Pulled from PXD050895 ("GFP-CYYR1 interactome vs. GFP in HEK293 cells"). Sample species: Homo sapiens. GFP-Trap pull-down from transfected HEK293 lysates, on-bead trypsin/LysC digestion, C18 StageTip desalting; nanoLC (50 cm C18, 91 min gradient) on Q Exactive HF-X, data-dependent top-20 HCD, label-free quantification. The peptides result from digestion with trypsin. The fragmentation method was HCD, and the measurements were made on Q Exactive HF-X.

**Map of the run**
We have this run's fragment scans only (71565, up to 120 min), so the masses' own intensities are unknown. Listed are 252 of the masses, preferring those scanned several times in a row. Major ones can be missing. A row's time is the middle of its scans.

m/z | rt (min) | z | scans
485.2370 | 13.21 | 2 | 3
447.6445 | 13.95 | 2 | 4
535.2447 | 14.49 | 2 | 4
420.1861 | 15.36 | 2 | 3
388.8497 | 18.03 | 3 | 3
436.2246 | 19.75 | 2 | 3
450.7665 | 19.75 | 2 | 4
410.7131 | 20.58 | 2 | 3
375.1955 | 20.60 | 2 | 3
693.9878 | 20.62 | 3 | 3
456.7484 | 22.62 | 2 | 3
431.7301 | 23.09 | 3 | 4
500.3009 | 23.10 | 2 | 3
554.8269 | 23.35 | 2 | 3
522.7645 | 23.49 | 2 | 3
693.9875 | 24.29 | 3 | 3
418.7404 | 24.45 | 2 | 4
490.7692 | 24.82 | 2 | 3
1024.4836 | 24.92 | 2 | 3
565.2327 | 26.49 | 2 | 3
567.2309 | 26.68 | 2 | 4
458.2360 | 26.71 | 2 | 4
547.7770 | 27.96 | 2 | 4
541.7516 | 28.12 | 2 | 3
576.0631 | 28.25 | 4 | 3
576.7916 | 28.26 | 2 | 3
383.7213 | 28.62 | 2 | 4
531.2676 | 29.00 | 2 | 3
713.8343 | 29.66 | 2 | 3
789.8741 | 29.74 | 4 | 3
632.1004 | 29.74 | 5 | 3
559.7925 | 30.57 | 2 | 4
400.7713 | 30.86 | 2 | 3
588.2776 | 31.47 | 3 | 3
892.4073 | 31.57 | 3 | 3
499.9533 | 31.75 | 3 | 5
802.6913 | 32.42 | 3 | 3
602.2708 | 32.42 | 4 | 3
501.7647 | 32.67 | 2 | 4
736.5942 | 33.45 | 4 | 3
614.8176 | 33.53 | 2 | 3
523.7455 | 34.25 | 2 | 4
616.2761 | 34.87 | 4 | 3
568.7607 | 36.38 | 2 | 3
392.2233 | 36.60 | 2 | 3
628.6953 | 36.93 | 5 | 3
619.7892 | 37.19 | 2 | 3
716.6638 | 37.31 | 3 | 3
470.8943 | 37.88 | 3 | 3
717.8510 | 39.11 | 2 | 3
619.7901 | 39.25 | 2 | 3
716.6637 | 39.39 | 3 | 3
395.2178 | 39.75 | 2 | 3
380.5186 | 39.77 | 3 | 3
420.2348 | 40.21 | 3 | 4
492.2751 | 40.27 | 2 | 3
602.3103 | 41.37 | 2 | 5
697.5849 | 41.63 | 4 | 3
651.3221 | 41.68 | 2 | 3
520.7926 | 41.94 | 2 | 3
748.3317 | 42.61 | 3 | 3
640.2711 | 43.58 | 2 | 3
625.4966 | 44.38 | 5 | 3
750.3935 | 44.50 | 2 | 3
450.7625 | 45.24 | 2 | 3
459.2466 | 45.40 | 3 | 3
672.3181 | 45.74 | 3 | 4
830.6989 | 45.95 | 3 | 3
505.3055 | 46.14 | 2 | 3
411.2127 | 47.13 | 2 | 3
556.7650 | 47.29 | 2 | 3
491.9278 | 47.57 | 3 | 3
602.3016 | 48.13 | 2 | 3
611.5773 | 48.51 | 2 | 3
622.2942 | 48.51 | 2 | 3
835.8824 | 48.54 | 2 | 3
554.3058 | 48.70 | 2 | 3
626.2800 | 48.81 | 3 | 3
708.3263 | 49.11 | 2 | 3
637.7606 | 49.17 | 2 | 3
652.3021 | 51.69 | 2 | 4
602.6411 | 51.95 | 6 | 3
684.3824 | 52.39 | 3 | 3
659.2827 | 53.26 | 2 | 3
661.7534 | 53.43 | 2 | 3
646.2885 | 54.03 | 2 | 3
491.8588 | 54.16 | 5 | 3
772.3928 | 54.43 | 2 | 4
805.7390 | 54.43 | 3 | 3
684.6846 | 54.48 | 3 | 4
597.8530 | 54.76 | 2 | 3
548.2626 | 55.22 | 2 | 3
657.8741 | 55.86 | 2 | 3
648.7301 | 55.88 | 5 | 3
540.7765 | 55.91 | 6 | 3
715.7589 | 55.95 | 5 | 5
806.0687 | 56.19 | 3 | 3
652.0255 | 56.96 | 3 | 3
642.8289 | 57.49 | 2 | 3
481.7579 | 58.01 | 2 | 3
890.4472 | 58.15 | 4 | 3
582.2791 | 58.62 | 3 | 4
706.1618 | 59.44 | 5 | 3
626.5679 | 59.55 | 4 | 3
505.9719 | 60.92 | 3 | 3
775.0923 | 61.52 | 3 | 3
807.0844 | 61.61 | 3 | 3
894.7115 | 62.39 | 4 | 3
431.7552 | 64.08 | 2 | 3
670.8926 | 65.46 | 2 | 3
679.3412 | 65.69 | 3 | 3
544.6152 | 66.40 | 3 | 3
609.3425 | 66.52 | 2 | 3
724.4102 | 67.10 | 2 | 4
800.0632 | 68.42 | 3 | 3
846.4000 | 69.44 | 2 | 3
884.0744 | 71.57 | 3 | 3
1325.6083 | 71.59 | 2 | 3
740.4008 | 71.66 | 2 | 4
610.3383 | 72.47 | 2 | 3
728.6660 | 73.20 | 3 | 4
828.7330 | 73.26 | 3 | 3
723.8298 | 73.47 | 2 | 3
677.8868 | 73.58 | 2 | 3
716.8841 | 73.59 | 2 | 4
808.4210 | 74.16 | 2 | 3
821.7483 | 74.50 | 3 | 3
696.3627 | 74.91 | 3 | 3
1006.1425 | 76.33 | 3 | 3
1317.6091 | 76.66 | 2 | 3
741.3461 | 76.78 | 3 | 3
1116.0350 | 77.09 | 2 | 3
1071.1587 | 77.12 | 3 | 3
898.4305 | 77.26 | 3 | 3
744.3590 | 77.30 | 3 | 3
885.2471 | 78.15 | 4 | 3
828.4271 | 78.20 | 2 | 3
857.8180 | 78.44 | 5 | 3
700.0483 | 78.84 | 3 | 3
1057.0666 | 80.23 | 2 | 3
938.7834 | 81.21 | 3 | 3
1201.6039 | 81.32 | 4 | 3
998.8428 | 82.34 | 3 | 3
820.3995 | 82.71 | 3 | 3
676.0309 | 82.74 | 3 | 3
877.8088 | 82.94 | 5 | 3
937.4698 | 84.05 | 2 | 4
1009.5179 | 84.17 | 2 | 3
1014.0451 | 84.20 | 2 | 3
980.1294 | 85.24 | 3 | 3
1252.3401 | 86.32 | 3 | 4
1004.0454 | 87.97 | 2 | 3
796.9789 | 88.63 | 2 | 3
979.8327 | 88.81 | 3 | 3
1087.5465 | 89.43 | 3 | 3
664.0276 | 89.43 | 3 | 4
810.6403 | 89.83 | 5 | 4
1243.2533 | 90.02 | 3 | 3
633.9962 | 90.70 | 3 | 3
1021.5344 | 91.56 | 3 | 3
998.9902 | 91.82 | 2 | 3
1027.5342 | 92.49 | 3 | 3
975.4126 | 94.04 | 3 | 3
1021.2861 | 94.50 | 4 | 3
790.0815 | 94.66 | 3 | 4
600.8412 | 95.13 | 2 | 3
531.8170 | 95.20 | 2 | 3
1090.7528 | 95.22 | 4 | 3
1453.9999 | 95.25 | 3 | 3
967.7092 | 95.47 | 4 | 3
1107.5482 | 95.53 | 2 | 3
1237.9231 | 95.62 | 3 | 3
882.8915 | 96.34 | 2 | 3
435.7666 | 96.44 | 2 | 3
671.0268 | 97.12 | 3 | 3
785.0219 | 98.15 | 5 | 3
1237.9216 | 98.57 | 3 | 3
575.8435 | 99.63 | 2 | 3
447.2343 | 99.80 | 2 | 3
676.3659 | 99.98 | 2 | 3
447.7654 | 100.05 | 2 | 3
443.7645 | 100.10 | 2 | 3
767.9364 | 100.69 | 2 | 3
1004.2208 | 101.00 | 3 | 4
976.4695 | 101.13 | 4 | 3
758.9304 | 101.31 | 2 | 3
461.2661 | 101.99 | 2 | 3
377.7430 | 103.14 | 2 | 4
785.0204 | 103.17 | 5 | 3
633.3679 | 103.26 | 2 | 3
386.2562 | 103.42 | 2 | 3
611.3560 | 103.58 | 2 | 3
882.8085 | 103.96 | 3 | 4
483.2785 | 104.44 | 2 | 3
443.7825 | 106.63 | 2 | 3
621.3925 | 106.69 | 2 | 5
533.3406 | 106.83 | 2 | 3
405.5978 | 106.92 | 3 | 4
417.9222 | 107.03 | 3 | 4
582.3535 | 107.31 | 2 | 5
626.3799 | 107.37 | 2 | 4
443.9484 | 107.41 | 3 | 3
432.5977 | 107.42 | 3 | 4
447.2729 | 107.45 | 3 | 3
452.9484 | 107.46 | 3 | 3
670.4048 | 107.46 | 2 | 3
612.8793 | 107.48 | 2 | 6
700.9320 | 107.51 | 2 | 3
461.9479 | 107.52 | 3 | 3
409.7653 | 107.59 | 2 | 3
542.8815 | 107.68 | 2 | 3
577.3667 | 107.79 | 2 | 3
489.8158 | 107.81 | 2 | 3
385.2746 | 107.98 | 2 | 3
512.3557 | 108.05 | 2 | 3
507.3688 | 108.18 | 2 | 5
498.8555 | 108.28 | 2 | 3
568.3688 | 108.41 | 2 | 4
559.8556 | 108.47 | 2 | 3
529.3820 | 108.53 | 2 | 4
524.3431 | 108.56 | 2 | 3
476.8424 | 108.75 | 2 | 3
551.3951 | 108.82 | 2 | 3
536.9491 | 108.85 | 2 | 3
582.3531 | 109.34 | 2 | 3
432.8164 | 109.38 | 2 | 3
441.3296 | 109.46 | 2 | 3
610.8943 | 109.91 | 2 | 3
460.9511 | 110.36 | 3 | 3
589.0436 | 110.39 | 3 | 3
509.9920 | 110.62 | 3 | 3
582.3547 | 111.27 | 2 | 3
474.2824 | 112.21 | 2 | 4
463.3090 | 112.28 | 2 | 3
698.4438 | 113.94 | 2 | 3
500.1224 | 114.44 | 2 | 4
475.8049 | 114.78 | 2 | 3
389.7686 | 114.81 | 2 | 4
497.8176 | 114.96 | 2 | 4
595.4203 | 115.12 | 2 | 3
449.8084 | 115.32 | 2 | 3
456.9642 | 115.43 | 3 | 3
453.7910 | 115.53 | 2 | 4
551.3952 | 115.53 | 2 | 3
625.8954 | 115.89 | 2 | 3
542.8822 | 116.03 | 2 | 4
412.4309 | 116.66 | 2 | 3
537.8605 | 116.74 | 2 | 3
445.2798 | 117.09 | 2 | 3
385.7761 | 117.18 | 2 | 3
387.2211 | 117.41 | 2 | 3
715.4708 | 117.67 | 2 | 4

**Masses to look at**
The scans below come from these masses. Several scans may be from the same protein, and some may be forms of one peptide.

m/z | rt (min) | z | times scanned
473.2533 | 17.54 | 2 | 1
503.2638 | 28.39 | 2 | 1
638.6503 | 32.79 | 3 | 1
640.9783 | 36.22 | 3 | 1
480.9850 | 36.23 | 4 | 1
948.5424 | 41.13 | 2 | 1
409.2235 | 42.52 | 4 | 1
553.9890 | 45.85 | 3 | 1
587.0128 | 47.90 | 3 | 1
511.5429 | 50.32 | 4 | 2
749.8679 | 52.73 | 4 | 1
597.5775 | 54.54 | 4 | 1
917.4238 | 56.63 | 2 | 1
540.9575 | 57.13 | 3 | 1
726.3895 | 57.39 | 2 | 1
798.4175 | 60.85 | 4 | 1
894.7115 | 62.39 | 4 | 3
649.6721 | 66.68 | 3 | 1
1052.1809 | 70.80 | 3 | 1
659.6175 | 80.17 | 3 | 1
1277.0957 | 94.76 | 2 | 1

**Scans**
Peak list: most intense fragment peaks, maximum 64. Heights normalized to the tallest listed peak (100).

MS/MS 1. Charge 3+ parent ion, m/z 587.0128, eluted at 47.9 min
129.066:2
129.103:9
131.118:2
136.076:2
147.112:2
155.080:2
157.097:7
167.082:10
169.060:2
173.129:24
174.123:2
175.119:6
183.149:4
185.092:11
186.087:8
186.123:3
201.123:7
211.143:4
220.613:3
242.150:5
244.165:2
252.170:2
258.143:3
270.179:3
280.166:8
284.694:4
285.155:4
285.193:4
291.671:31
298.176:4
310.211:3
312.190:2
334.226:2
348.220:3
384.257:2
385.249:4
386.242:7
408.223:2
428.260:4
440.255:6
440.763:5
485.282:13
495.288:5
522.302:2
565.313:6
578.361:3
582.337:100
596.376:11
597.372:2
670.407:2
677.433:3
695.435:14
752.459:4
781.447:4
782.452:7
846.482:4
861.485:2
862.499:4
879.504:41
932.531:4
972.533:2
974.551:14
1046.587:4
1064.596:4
Proposed peptides:
- VGKTPIVGQPSIPGGPVR (confidence 99%)
What each peak is: {"a2+": 129.10, "int PG": 155.08, "b2+": 157.10, "int PS-H2O": 167.08, "int SI-CO": 173.13, "y1+": 175.12, "int PI-CO": 183.15, "int PS": 185.09, "int GQ": 186.09, "y3++": 186.12, "int SI": 201.12, "int PI": 211.14, "b5++": 242.15, "int IVG": 270.18, "int PSI-H2O": 280.17, "int VGQ": 285.16, "b3+": 285.19, "y6++": 291.67, "int PSI": 298.18, "int PIV": 310.21, "int TPI": 312.19, "b4+": 386.24, "int PGGPV": 408.22, "y4+": 428.26, "y9++": 440.26, "b9++": 440.76, "y5+": 485.28, "int PIVGQ": 495.29, "y6-NH3+": 565.31, "b6-H2O+": 578.36, "y6+": 582.34, "b6+": 596.38, "b7-H2O+": 677.43, "b8+": 752.46, "y8+": 782.45, "y9-H2O+": 861.49, "y9+": 879.50}

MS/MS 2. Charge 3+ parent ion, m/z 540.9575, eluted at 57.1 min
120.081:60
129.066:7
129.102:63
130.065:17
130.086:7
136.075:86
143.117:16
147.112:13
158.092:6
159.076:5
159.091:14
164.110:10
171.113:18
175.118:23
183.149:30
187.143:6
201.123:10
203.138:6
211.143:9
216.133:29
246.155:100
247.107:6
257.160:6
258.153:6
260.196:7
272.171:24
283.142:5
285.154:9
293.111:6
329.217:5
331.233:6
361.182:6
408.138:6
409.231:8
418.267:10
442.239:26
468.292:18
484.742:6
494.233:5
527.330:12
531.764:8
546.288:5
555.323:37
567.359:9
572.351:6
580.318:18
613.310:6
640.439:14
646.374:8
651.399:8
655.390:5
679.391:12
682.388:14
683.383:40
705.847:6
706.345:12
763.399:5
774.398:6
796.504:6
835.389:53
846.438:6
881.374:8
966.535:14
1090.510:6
Proposed peptides:
- RVEGIQYEDISKLA (confidence 99%)
What each peak is: {"b2-NH3++": 120.08, "imm. Y": 136.08, "y4-NH3++": 201.12, "y2+": 203.14, "int ISK": 329.22, "y3+": 331.23, "int YED": 408.14, "y4+": 418.27, "b4+": 442.24, "a5+": 527.33, "b5+": 555.32, "y6+": 646.37, "a6+": 655.39, "b6+": 683.38, "b7+": 846.44, "b9+": 1090.51}

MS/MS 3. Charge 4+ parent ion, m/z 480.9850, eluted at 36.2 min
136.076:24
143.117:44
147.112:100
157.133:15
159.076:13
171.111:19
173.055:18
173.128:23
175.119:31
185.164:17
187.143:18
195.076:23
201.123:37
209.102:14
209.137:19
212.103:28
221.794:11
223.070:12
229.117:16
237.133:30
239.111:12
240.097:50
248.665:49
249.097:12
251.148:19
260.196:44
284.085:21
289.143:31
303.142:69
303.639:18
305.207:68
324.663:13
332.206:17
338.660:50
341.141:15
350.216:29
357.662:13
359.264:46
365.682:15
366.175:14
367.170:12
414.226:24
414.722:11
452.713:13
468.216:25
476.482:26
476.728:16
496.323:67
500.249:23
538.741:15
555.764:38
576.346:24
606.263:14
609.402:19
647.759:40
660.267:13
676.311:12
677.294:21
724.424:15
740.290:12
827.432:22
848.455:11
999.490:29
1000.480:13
Proposed peptides:
- QQTQHAVEGDCDIHVLK (confidence 99%)
What each peak is: {"int AV-CO": 143.12, "y1+": 147.11, "int AV": 171.11, "int GD": 173.06, "int VE-CO": 201.12, "int HA": 209.10, "int HV-CO": 209.14, "int VE": 229.12, "int HV": 237.13, "b2-H2O+": 239.11, "b2-NH3+": 240.10, "y4++": 248.67, "int IH": 251.15, "y2+": 260.20, "b5-H2O++": 303.14, "y5++": 305.21, "b6-H2O++": 338.66, "b3-NH3+": 341.14, "int IHV": 350.22, "y3+": 359.26, "int DIH": 366.18, "int TQH": 367.17, "y7++": 414.23, "b8-H2O++": 452.71, "b4-H2O+": 468.22, "parent-H2O++++": 476.48, "parent-NH3++++": 476.73, "y4+": 496.32, "y9++": 500.25, "b10-H2O++": 538.74, "y10-H2O++": 555.76, "b5-NH3+": 606.26, "y5+": 609.40, "b12-H2O++": 647.76, "b6-H2O+": 676.31, "b6-NH3+": 677.29, "y9+": 999.49}

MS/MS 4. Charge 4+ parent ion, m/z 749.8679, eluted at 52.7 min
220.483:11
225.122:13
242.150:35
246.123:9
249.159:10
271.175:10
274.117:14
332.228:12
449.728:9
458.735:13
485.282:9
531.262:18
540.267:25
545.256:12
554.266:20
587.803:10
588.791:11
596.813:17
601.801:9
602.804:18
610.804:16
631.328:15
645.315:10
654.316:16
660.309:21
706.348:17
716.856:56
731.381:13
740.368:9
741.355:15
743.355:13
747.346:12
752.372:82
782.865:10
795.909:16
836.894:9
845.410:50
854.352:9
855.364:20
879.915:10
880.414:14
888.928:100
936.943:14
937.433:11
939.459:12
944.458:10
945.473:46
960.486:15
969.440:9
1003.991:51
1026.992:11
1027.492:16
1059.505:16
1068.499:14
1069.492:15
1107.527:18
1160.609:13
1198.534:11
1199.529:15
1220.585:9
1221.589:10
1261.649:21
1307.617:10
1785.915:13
Proposed peptides: no reliable match

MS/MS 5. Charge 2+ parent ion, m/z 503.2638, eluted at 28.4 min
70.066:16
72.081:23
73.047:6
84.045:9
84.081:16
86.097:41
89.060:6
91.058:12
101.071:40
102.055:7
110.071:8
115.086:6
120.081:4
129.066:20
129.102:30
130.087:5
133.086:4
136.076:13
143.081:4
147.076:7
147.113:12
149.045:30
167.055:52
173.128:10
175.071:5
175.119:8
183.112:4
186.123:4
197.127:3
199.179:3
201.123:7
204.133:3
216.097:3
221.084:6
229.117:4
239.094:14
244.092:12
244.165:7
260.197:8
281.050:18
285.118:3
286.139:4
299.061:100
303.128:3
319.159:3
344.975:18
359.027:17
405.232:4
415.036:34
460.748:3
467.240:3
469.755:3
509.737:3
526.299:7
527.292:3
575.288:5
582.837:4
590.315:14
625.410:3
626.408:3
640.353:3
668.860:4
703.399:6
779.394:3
Proposed peptides:
- SSQIGTGDLK (confidence 90%)
What each peak is: {"imm. Q-NH3": 84.05, "imm. K-NH3": 84.08, "imm. L/I": 86.10, "imm. Q": 101.07, "y1-H2O+": 129.10, "y1-NH3+": 130.09, "a2+": 147.08, "y1+": 147.11, "b2+": 175.07, "y2+": 260.20, "b3-H2O+": 285.12, "b3+": 303.13, "y6+": 590.32, "y7+": 703.40}

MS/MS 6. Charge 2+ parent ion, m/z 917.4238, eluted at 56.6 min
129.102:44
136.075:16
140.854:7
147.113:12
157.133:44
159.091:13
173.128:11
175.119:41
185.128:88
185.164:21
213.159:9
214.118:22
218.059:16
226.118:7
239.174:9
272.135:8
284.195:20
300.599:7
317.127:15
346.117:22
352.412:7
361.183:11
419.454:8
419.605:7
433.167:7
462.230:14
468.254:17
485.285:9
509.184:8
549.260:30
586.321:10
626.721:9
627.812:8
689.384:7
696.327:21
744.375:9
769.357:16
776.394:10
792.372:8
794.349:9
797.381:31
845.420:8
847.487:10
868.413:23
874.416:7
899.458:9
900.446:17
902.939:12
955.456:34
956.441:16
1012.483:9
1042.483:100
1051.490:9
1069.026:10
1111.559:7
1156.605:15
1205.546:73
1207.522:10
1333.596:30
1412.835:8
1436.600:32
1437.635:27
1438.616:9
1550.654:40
Proposed peptides:
- ALVNCQYSSATFSTGER (confidence 99%)
What each peak is: {"imm. Y": 136.08, "a2+": 157.13, "y1+": 175.12, "b2+": 185.13, "int LV-CO": 185.16, "int LV": 213.16, "int VN": 214.12, "int NC": 218.06, "b3+": 284.20, "int VNC": 317.13, "int NCQ": 346.12, "y3+": 361.18, "y4+": 462.23, "int NCQY": 509.18, "y5+": 549.26, "y6+": 696.33, "b7+": 792.37, "y7+": 797.38, "y8+": 868.41, "y9+": 955.46, "y10+": 1042.48, "y11+": 1205.55, "y12+": 1333.60, "y13+": 1436.60, "y14+": 1550.65}

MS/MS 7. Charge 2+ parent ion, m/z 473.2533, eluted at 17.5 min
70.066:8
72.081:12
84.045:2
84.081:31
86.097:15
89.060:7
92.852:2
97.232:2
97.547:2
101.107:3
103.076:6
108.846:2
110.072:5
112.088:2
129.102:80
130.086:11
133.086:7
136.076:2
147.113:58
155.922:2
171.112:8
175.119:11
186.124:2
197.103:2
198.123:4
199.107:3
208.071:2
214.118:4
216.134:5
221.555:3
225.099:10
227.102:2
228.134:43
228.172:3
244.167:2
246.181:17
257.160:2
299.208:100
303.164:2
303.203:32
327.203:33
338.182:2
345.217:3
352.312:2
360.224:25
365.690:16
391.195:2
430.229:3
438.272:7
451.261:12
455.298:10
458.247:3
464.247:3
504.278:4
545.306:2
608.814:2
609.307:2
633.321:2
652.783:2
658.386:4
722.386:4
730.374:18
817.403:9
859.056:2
Proposed peptides:
- KSPEISER (confidence 90%)
What each peak is: {"imm. P": 70.07, "imm. E-H2O": 84.05, "imm. K-NH3": 84.08, "imm. L/I": 86.10, "a1+": 101.11, "imm. R-NH3": 112.09, "y1+": 175.12, "b2-H2O+": 198.12, "b2-NH3+": 199.11, "b2+": 216.13, "y6++": 365.69, "y3+": 391.20, "parent-H2O++": 464.25, "y4+": 504.28, "y5+": 633.32, "y6+": 730.37, "y7+": 817.40}

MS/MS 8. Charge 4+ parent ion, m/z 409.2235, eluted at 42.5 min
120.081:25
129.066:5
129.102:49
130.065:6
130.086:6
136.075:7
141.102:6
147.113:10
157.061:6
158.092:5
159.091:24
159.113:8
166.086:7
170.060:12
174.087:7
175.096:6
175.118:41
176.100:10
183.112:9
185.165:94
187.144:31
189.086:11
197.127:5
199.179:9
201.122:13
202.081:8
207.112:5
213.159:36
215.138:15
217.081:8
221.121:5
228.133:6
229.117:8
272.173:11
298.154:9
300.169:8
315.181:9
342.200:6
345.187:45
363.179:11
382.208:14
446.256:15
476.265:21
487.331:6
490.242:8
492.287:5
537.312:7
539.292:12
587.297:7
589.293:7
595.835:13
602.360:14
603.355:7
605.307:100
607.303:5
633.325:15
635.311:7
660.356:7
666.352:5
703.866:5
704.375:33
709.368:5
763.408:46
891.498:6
Proposed peptides:
- LNSELWKPESFRK (confidence 99%)
What each peak is: {"imm. F": 120.08, "y1-H2O+": 129.10, "y1-NH3+": 130.09, "y1+": 147.11, "imm. W": 159.09, "b2+": 228.13, "y6++": 382.21, "y7++": 446.26, "y4+": 537.31, "y8++": 539.29, "y9++": 595.84, "y10++": 660.36, "y5+": 666.35, "y11++": 703.87, "y6+": 763.41, "y7+": 891.50}
Likely interfering peptide: IVELMGR, charge 2, m/z 409.23; its peaks: y1+ 175.12, b2+ 213.16, b3+ 342.20, y3+ 363.18, y4+ 476.27, y5+ 605.31, y6+ 704.38

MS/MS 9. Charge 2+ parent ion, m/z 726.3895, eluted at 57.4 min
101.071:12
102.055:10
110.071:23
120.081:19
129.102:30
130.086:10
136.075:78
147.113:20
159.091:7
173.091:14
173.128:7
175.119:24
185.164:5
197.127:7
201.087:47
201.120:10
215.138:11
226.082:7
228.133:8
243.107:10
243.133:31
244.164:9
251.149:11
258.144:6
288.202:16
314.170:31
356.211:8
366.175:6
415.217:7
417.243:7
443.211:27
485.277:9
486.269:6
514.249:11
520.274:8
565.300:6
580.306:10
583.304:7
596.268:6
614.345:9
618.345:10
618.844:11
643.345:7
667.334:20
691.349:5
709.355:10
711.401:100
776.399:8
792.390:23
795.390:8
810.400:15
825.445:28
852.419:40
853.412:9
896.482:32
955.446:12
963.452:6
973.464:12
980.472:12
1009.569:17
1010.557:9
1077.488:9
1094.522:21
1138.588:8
Proposed peptides:
- AELEIANPPELQK (confidence 99%)
What each peak is: {"imm. Q": 101.07, "imm. E": 102.06, "y1-H2O+": 129.10, "y1-NH3+": 130.09, "y1+": 147.11, "a2+": 173.09, "b2+": 201.09, "y2-NH3+": 258.14, "b3+": 314.17, "a4+": 415.22, "b4+": 443.21, "int PPELQ": 565.30, "y5+": 614.35, "y6+": 711.40, "y7+": 825.45, "y8+": 896.48, "y9+": 1009.57}

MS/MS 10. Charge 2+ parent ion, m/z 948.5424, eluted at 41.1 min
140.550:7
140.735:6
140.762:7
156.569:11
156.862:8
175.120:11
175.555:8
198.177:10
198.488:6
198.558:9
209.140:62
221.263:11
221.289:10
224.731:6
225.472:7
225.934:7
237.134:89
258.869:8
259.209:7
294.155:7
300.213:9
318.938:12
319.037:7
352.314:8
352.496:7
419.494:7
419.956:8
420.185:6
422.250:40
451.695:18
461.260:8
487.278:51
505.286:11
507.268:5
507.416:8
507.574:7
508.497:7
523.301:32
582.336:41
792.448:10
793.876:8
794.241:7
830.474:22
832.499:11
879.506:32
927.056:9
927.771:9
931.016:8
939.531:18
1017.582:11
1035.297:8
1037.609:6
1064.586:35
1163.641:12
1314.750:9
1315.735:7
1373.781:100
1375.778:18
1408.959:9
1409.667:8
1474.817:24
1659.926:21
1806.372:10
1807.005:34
Compared with scan 1, the neutral mass is about 137.05 Da heavier. The peaks in common include that scan's y1+, y6+ and y9+. Shifted by that mass: scan 1's b2+ to 294.16 (b3+ here), b3+ to 422.25 (b4+ here), b4+ to 523.30 (b5+ here).
Proposed peptides:
- HVGKTPIVGQPSIPGGPVR (confidence 99%)
What each peak is: {"y1+": 175.12, "a2+": 209.14, "b2+": 237.13, "b3+": 294.16, "b4+": 422.25, "b5-H2O+": 505.29, "b5+": 523.30, "y6+": 582.34, "y17++": 830.47, "b8+": 832.50, "y9+": 879.51, "parent-H2O++": 939.53, "b10+": 1017.58, "y11+": 1064.59, "y12+": 1163.64, "b13+": 1314.75, "y14+": 1373.78, "y15+": 1474.82, "y17+": 1659.93}

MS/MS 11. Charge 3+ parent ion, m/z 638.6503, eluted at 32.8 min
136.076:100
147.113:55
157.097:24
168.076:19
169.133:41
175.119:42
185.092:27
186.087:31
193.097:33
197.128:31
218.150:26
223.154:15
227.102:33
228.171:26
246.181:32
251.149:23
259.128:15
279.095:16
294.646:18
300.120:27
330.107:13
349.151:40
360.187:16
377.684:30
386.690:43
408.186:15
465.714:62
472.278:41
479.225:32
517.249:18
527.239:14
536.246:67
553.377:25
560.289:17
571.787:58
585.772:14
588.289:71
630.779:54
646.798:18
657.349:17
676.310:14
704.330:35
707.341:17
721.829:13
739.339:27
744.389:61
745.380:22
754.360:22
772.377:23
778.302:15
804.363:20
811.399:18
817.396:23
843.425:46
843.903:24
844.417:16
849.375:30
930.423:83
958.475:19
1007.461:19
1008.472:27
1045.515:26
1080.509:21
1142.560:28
Proposed peptides:
- HLEHAPSPSDVSNAPEVK (confidence 99%)
What each peak is: {"y1+": 147.11, "a2+": 223.15, "y2-H2O+": 228.17, "y2+": 246.18, "b2+": 251.15, "b4++": 259.13, "b5++": 294.65, "int PSD": 300.12, "b7-H2O++": 377.68, "b7++": 386.69, "y4+": 472.28, "b4+": 517.25, "b10-H2O++": 527.24, "b10++": 536.25, "a5+": 560.29, "y11++": 571.79, "b11++": 585.77, "b5+": 588.29, "y6+": 657.35, "b14++": 721.83, "y7+": 744.39, "b7-H2O+": 754.36, "b7+": 772.38, "y9+": 958.48, "y10+": 1045.52, "y11+": 1142.56}

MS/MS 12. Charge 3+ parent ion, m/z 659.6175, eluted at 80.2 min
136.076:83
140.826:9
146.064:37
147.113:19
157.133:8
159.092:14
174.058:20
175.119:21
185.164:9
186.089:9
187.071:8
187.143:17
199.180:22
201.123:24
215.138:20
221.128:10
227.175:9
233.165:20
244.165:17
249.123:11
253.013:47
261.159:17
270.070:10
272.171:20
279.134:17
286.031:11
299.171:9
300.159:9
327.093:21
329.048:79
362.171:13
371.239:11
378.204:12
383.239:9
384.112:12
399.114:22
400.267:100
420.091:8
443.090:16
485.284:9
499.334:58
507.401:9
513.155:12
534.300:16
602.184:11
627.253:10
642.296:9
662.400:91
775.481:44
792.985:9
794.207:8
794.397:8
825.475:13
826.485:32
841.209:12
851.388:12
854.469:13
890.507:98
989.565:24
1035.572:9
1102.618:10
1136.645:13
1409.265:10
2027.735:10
Proposed peptides: none found

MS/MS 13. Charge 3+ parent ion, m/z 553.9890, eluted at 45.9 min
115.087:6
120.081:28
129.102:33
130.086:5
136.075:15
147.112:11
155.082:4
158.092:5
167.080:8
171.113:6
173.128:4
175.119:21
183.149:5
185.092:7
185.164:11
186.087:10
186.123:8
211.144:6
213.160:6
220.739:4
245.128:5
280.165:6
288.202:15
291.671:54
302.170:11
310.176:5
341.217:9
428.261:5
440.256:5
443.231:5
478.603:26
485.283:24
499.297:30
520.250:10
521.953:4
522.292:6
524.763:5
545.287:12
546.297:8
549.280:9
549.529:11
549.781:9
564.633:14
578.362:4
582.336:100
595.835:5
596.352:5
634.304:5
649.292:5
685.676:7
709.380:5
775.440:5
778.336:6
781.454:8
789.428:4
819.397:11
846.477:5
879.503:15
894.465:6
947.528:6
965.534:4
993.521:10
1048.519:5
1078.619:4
Against scan 1, this peptide measures about 99.07 Da lighter. The peaks in common include that scan's y1+, y4+, y5+, y6+, y6++, y9+ and y9++. Moved by the same mass: scan 1's b3+ to 186.12 (b2+ here).
Proposed peptides:
- GKTPIVGQPSIPGGPVR (confidence 90%)
What each peak is: {"y1-NH3+": 158.09, "y1+": 175.12, "b2+": 186.12, "y6++": 291.67, "y4+": 428.26, "y9++": 440.26, "y5+": 485.28, "b6-H2O+": 578.36, "y6+": 582.34, "b8+": 781.45, "y9+": 879.50, "b10-H2O+": 947.53, "b10+": 965.53, "b11+": 1078.62}

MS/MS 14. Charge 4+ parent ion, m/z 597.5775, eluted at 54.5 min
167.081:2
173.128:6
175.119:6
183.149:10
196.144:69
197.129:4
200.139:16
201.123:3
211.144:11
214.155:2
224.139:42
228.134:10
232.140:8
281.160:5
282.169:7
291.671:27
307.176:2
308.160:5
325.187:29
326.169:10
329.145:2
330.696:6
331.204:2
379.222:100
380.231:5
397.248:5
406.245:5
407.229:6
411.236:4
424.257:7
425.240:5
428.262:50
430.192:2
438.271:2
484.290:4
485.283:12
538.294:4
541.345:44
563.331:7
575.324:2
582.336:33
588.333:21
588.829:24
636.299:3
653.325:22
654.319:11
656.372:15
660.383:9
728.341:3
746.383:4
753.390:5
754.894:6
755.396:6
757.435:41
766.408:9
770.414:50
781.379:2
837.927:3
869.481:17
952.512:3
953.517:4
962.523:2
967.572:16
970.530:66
Against scan 10, this peptide measures about 491.21 Da heavier. The peaks in common include scan 10's y1+ and y6+. Moved by the same mass: scan 10's b2+ to 728.34 (b7+ here).
Proposed peptides:
- SGEAFHVGKTPIVGQPSIPGGPVR (confidence 50%)
- another sequence or form (confidence 50%)
What each peak is: {"y1+": 175.12, "y6++": 291.67, "y4-NH3+": 411.24, "y4+": 428.26, "y5+": 485.28, "y6+": 582.34, "b7+": 728.34, "b15-NH3++": 746.38, "b15++": 754.89, "b15++ iso1": 755.40, "b17-H2O++": 837.93}

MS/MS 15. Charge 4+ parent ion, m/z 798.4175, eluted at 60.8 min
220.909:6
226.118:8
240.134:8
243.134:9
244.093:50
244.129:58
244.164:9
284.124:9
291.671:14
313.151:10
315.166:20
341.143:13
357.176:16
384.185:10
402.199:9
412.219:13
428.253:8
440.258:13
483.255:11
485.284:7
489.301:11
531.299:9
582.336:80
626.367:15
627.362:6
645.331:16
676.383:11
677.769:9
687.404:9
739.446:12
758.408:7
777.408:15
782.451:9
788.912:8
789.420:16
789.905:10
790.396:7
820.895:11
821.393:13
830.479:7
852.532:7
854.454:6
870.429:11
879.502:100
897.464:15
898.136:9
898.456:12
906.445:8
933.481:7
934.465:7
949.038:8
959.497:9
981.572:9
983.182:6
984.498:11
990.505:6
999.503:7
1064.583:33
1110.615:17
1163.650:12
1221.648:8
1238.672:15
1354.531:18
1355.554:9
Against scan 10, this peptide measures about 1294.57 Da heavier. Recurring here: that scan's y6+, y9+, y11+, y12+ and y17++.
Proposed peptides:
- SGVASVESSSGEAFHVGKTPIVGQPSIPGGPVR (confidence 90%)
What each peak is: {"b3-H2O+": 226.12, "b3+": 244.13, "y6++": 291.67, "int QPS": 313.15, "b4+": 315.17, "b5-H2O+": 384.19, "b5+": 402.20, "y9++": 440.26, "b6-H2O+": 483.26, "y5+": 485.28, "y6+": 582.34, "y14++": 687.40, "y8+": 782.45, "y17++": 830.48, "y26+++": 854.45, "y9+": 879.50, "y27+++": 897.46, "y29+++": 959.50, "y30+++": 983.18, "y11+": 1064.58, "y12+": 1163.65}

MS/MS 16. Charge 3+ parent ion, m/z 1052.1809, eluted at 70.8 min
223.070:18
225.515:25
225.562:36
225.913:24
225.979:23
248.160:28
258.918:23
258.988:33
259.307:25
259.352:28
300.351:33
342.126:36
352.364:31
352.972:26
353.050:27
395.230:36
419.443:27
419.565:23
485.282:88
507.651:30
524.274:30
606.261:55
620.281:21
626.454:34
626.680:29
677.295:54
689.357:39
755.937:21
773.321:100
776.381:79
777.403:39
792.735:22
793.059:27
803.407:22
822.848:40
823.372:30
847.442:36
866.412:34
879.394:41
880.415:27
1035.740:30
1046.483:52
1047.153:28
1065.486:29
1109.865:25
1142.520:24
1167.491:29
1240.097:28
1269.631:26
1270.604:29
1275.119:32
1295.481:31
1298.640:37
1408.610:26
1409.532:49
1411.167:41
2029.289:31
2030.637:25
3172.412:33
Proposed peptides:
- (pyro)-QQTQHAVEGDCDIHVLKQDGQFSVLFTK (confidence 90%)
What each peak is: {"b2-NH3+": 223.07, "y2+": 248.16, "y3+": 395.23, "y8++": 485.28, "b5+": 606.26, "b6+": 677.30, "b14++": 773.32, "b7+": 776.38, "b15++": 822.85, "b16++": 879.39, "y11+": 1269.63, "y23++": 1275.12, "b12+": 1295.48}

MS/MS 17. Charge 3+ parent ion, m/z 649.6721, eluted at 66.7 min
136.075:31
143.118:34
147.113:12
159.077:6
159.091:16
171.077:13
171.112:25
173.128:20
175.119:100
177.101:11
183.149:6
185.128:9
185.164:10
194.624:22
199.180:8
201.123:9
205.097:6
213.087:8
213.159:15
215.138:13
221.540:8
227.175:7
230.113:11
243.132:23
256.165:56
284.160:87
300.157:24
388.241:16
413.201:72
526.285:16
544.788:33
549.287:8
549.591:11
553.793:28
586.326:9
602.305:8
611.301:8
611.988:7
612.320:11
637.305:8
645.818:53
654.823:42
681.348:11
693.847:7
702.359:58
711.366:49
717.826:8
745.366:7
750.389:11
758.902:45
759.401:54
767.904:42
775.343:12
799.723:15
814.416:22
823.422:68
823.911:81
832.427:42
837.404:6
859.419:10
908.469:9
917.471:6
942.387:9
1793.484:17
Proposed peptides:
- (ac)-AGLELLSDQGYRVDGRR (confidence 99%)
What each peak is: {"imm. Y": 136.08, "int GL-CO": 143.12, "b2+": 171.08, "int GL": 171.11, "int LS-CO": 173.13, "y1+": 175.12, "y3++": 194.62, "int LL-CO": 199.18, "int LS": 201.12, "int LL": 227.18, "y4-H2O++": 243.13, "a3+": 256.17, "b3+": 284.16, "int GLE": 300.16, "y3+": 388.24, "b4+": 413.20, "b5+": 526.29, "y9-H2O++": 544.79, "y9++": 553.79, "y10-H2O++": 602.31, "y10++": 611.30, "y16+++": 611.99, "y16+++ iso1": 612.32, "y11-H2O++": 645.82, "y11++": 654.82, "y12-H2O++": 702.36, "y12++": 711.37, "y13-H2O++": 758.90, "y13-NH3++": 759.40, "y13++": 767.90, "b8-H2O+": 823.42, "y14-NH3++": 823.91, "y14++": 832.43, "y16-H2O++": 908.47, "y16++": 917.47}

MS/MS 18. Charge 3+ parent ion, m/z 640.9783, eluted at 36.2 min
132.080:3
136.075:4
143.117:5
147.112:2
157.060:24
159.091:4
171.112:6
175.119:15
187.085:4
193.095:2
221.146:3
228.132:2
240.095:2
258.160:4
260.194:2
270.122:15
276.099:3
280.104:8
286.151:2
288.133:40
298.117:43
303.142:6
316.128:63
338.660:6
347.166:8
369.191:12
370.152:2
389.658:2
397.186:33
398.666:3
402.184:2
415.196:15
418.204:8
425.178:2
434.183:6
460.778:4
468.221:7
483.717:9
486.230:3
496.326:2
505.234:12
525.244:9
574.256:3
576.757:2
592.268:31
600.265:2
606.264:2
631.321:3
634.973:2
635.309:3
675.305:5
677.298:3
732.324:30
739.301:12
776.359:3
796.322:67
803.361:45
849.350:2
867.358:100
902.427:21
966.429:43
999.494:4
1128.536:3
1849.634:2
Same neutral mass as scan 3, in a different charge state and at about the same time. Recurring here: scan 3's y1+, y2+, y4+ and y9+.
Proposed peptides:
- QQTQHAVEGDCDIHVLK (confidence 90%)
What each peak is: {"y1+": 147.11, "b2-NH3+": 240.10, "y2+": 260.19, "b5-H2O++": 303.14, "b6-H2O++": 338.66, "b4-H2O+": 468.22, "b4+": 486.23, "y4+": 496.33, "b5-NH3+": 606.26, "parent-H2O+++": 634.97, "parent-NH3+++": 635.31, "b6-NH3+": 677.30, "b7-NH3+": 776.36, "y9+": 999.49, "y10+": 1128.54}

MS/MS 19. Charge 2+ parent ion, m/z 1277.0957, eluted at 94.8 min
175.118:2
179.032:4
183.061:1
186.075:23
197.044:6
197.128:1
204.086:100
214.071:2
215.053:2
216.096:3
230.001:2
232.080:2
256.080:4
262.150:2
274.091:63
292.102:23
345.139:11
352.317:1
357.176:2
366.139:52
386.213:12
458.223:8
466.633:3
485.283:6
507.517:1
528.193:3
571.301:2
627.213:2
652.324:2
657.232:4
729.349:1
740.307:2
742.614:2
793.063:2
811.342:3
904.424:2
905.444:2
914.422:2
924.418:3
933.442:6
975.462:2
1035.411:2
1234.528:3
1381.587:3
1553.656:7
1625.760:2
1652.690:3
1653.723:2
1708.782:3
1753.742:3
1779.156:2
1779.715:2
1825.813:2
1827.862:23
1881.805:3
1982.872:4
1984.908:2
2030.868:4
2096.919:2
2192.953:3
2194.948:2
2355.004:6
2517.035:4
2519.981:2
Proposed peptides:
- TNEIITGATVGDFWDGFEDVPNR (confidence 99%)
What each peak is: {"y1+": 175.12, "b2+": 216.10, "b3+": 345.14, "y3+": 386.21, "b4+": 458.22, "y4+": 485.28, "b5+": 571.30, "y6+": 729.35, "y12-NH3++": 740.31, "y8+": 933.44, "y10+": 1234.53, "y13+": 1553.66, "y17+": 1881.81, "y18+": 1982.87}

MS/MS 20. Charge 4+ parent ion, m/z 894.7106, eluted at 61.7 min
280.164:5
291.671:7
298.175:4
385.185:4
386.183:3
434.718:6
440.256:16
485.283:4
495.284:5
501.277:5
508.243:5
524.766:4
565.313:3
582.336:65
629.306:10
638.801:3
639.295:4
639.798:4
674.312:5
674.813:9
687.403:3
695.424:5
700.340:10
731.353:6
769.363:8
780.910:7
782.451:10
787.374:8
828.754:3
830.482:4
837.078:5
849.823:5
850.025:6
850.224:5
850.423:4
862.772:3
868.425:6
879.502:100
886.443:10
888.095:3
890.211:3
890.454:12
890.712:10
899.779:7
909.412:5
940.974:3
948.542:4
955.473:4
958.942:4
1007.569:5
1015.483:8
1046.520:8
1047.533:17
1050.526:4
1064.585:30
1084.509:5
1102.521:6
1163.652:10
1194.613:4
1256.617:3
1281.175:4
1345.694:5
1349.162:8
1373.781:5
Relative to scan 15, this peptide measures about 385.17 Da heavier. Shared peaks include that scan's y6++, y8+, y9+, y9++, y11+, y12+, y14++ and y17++. Shifted by that mass: scan 15's b3+ to 629.31 (b6+ here), b4+ to 700.34 (b7+ here), b5+ to 787.37 (b8+ here).
Proposed peptides:
- HTFSGVASVESSSGEAFHVGKTPIVGQPSIPGGPVR (confidence 99%)
What each peak is: {"int PSI-H2O": 280.16, "y6++": 291.67, "int PSI": 298.18, "b8-H2O++": 385.19, "b3+": 386.18, "b9-H2O++": 434.72, "y9++": 440.26, "y5+": 485.28, "y10-H2O++": 495.28, "b10++": 508.24, "y6-NH3+": 565.31, "y6+": 582.34, "b6+": 629.31, "b13++": 638.80, "y14++": 687.40, "y7+": 695.42, "b7+": 700.34, "b8-H2O+": 769.36, "y8+": 782.45, "b8+": 787.37, "y17++": 830.48, "b9-H2O+": 868.43, "y9+": 879.50, "b9+": 886.44, "parent-H2O++++": 890.21, "parent-NH3++++": 890.45, "parent-NH3++++ iso1": 890.71, "b27+++": 899.78, "b18++": 909.41, "y19++": 948.54, "b19++": 958.94, "y10+": 1007.57, "b10+": 1015.48, "y11+": 1064.59, "b11-H2O+": 1084.51, "b11+": 1102.52, "y12+": 1163.65, "b25++": 1256.62, "y26++": 1281.18, "y27++": 1345.69, "b27++": 1349.16, "y14+": 1373.78}

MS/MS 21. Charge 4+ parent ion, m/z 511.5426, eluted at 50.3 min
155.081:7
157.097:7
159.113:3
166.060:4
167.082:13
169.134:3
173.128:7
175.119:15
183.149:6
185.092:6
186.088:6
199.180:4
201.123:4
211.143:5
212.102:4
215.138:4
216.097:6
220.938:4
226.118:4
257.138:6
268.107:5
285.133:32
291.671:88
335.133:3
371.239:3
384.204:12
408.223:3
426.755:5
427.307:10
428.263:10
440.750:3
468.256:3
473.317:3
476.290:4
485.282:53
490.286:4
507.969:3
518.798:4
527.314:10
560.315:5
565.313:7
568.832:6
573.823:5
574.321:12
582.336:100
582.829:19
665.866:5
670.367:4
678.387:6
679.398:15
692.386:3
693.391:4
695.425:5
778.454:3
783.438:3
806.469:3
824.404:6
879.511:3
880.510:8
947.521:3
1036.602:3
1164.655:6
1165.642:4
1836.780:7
Compared with scan 10, the neutral mass is about 147.07 Da heavier. Shared peaks include that scan's y1+, y6+ and y9+. Shifted by that mass: scan 10's b2+ to 384.20 (b3+ here), b5+ to 670.37 (b6+ here), b10+ to 1164.66 (b11+ here).
Proposed peptides:
- FHVGKTPIVGQPSIPGGPVR (confidence 99%)
What each peak is: {"int PG": 155.08, "int VG": 157.10, "int PS-H2O": 167.08, "int SI-CO": 173.13, "y1+": 175.12, "int PI-CO": 183.15, "int PS": 185.09, "int GQ": 186.09, "int SI": 201.12, "int PI": 211.14, "int PGG": 212.10, "int QP": 226.12, "a2+": 257.14, "b2+": 285.13, "y6++": 291.67, "y3+": 371.24, "b3+": 384.20, "int PGGPV": 408.22, "y4+": 428.26, "b8++": 440.75, "y5-NH3+": 468.26, "y5+": 485.28, "b9++": 490.29, "b10++": 518.80, "y6-NH3+": 565.31, "b11-H2O++": 573.82, "b11-NH3++": 574.32, "y6+": 582.34, "b11++": 582.83, "b13-H2O++": 665.87, "b6+": 670.37, "y7-NH3+": 678.39, "y7+": 695.43, "y9+": 879.51, "b8+": 880.51, "b10+": 1036.60, "b11+": 1164.66}

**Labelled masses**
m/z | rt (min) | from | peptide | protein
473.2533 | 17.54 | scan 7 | KSPEISER | KDM3A
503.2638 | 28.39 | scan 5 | SSQIGTGDLK | KDM3A
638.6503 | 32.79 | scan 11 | HLEHAPSPSDVSNAPEVK | KDM3A
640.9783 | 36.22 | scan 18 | QQTQHAVEGDCDIHVLK | AHSG of Bos taurus, a contaminant
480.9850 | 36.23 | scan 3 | QQTQHAVEGDCDIHVLK | AHSG of Bos taurus, a contaminant
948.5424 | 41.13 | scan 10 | HVGKTPIVGQPSIPGGPVR | AHSG of Bos taurus, a contaminant
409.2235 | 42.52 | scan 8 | LNSELWKPESFRK | KDM3A
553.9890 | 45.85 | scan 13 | GKTPIVGQPSIPGGPVR | AHSG of Bos taurus, a contaminant
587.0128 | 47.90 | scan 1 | VGKTPIVGQPSIPGGPVR | AHSG of Bos taurus, a contaminant
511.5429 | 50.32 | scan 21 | FHVGKTPIVGQPSIPGGPVR | AHSG of Bos taurus, a contaminant
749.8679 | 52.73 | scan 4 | unknown | -
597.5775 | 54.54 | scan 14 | SGEAFHVGKTPIVGQPSIPGGPVR (uncertain) | AHSG of Bos taurus, a contaminant, if the peptide is right
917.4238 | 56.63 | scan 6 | ALVNCQYSSATFSTGER | EXOSC4
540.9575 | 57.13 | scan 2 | RVEGIQYEDISKLA | KIN
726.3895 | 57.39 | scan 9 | AELEIANPPELQK | KDM3A
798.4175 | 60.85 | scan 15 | SGVASVESSSGEAFHVGKTPIVGQPSIPGGPVR | AHSG of Bos taurus, a contaminant
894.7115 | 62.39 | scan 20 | HTFSGVASVESSSGEAFHVGKTPIVGQPSIPGGPVR | AHSG of Bos taurus, a contaminant
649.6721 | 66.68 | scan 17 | (ac)-AGLELLSDQGYRVDGRR | EXOSC4
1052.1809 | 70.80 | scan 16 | (pyro)-QQTQHAVEGDCDIHVLKQDGQFSVLFTK | AHSG of Bos taurus, a contaminant
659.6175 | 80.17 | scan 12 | unknown | -
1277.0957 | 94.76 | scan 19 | TNEIITGATVGDFWDGFEDVPNR | KDM3A

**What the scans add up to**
- Scans 1, 3, 10, 13, 15, 16, 18, 20 and 21: 8 peptides of Alpha-2-HS-glycoprotein (AHSG, P12763, Bos taurus), a common contaminant. These scans cover residues 104-131 and 313-348 of its 359 residues. Scan 14 may belong here too.
- Scans 5, 7, 8, 9, 11 and 19: 6 peptides of Lysine-specific demethylase 3A (KDM3A, Q9Y4C1). These scans cover residues 100-107, 372-381, 426-456, 985-997 and 1011-1033 of its 1321 residues.
- Scans 6 and 17: 2 peptides of Exosome complex component RRP41 (EXOSC4, Q9NPD3). These scans cover residues 2-18 and 70-86 of its 245 residues.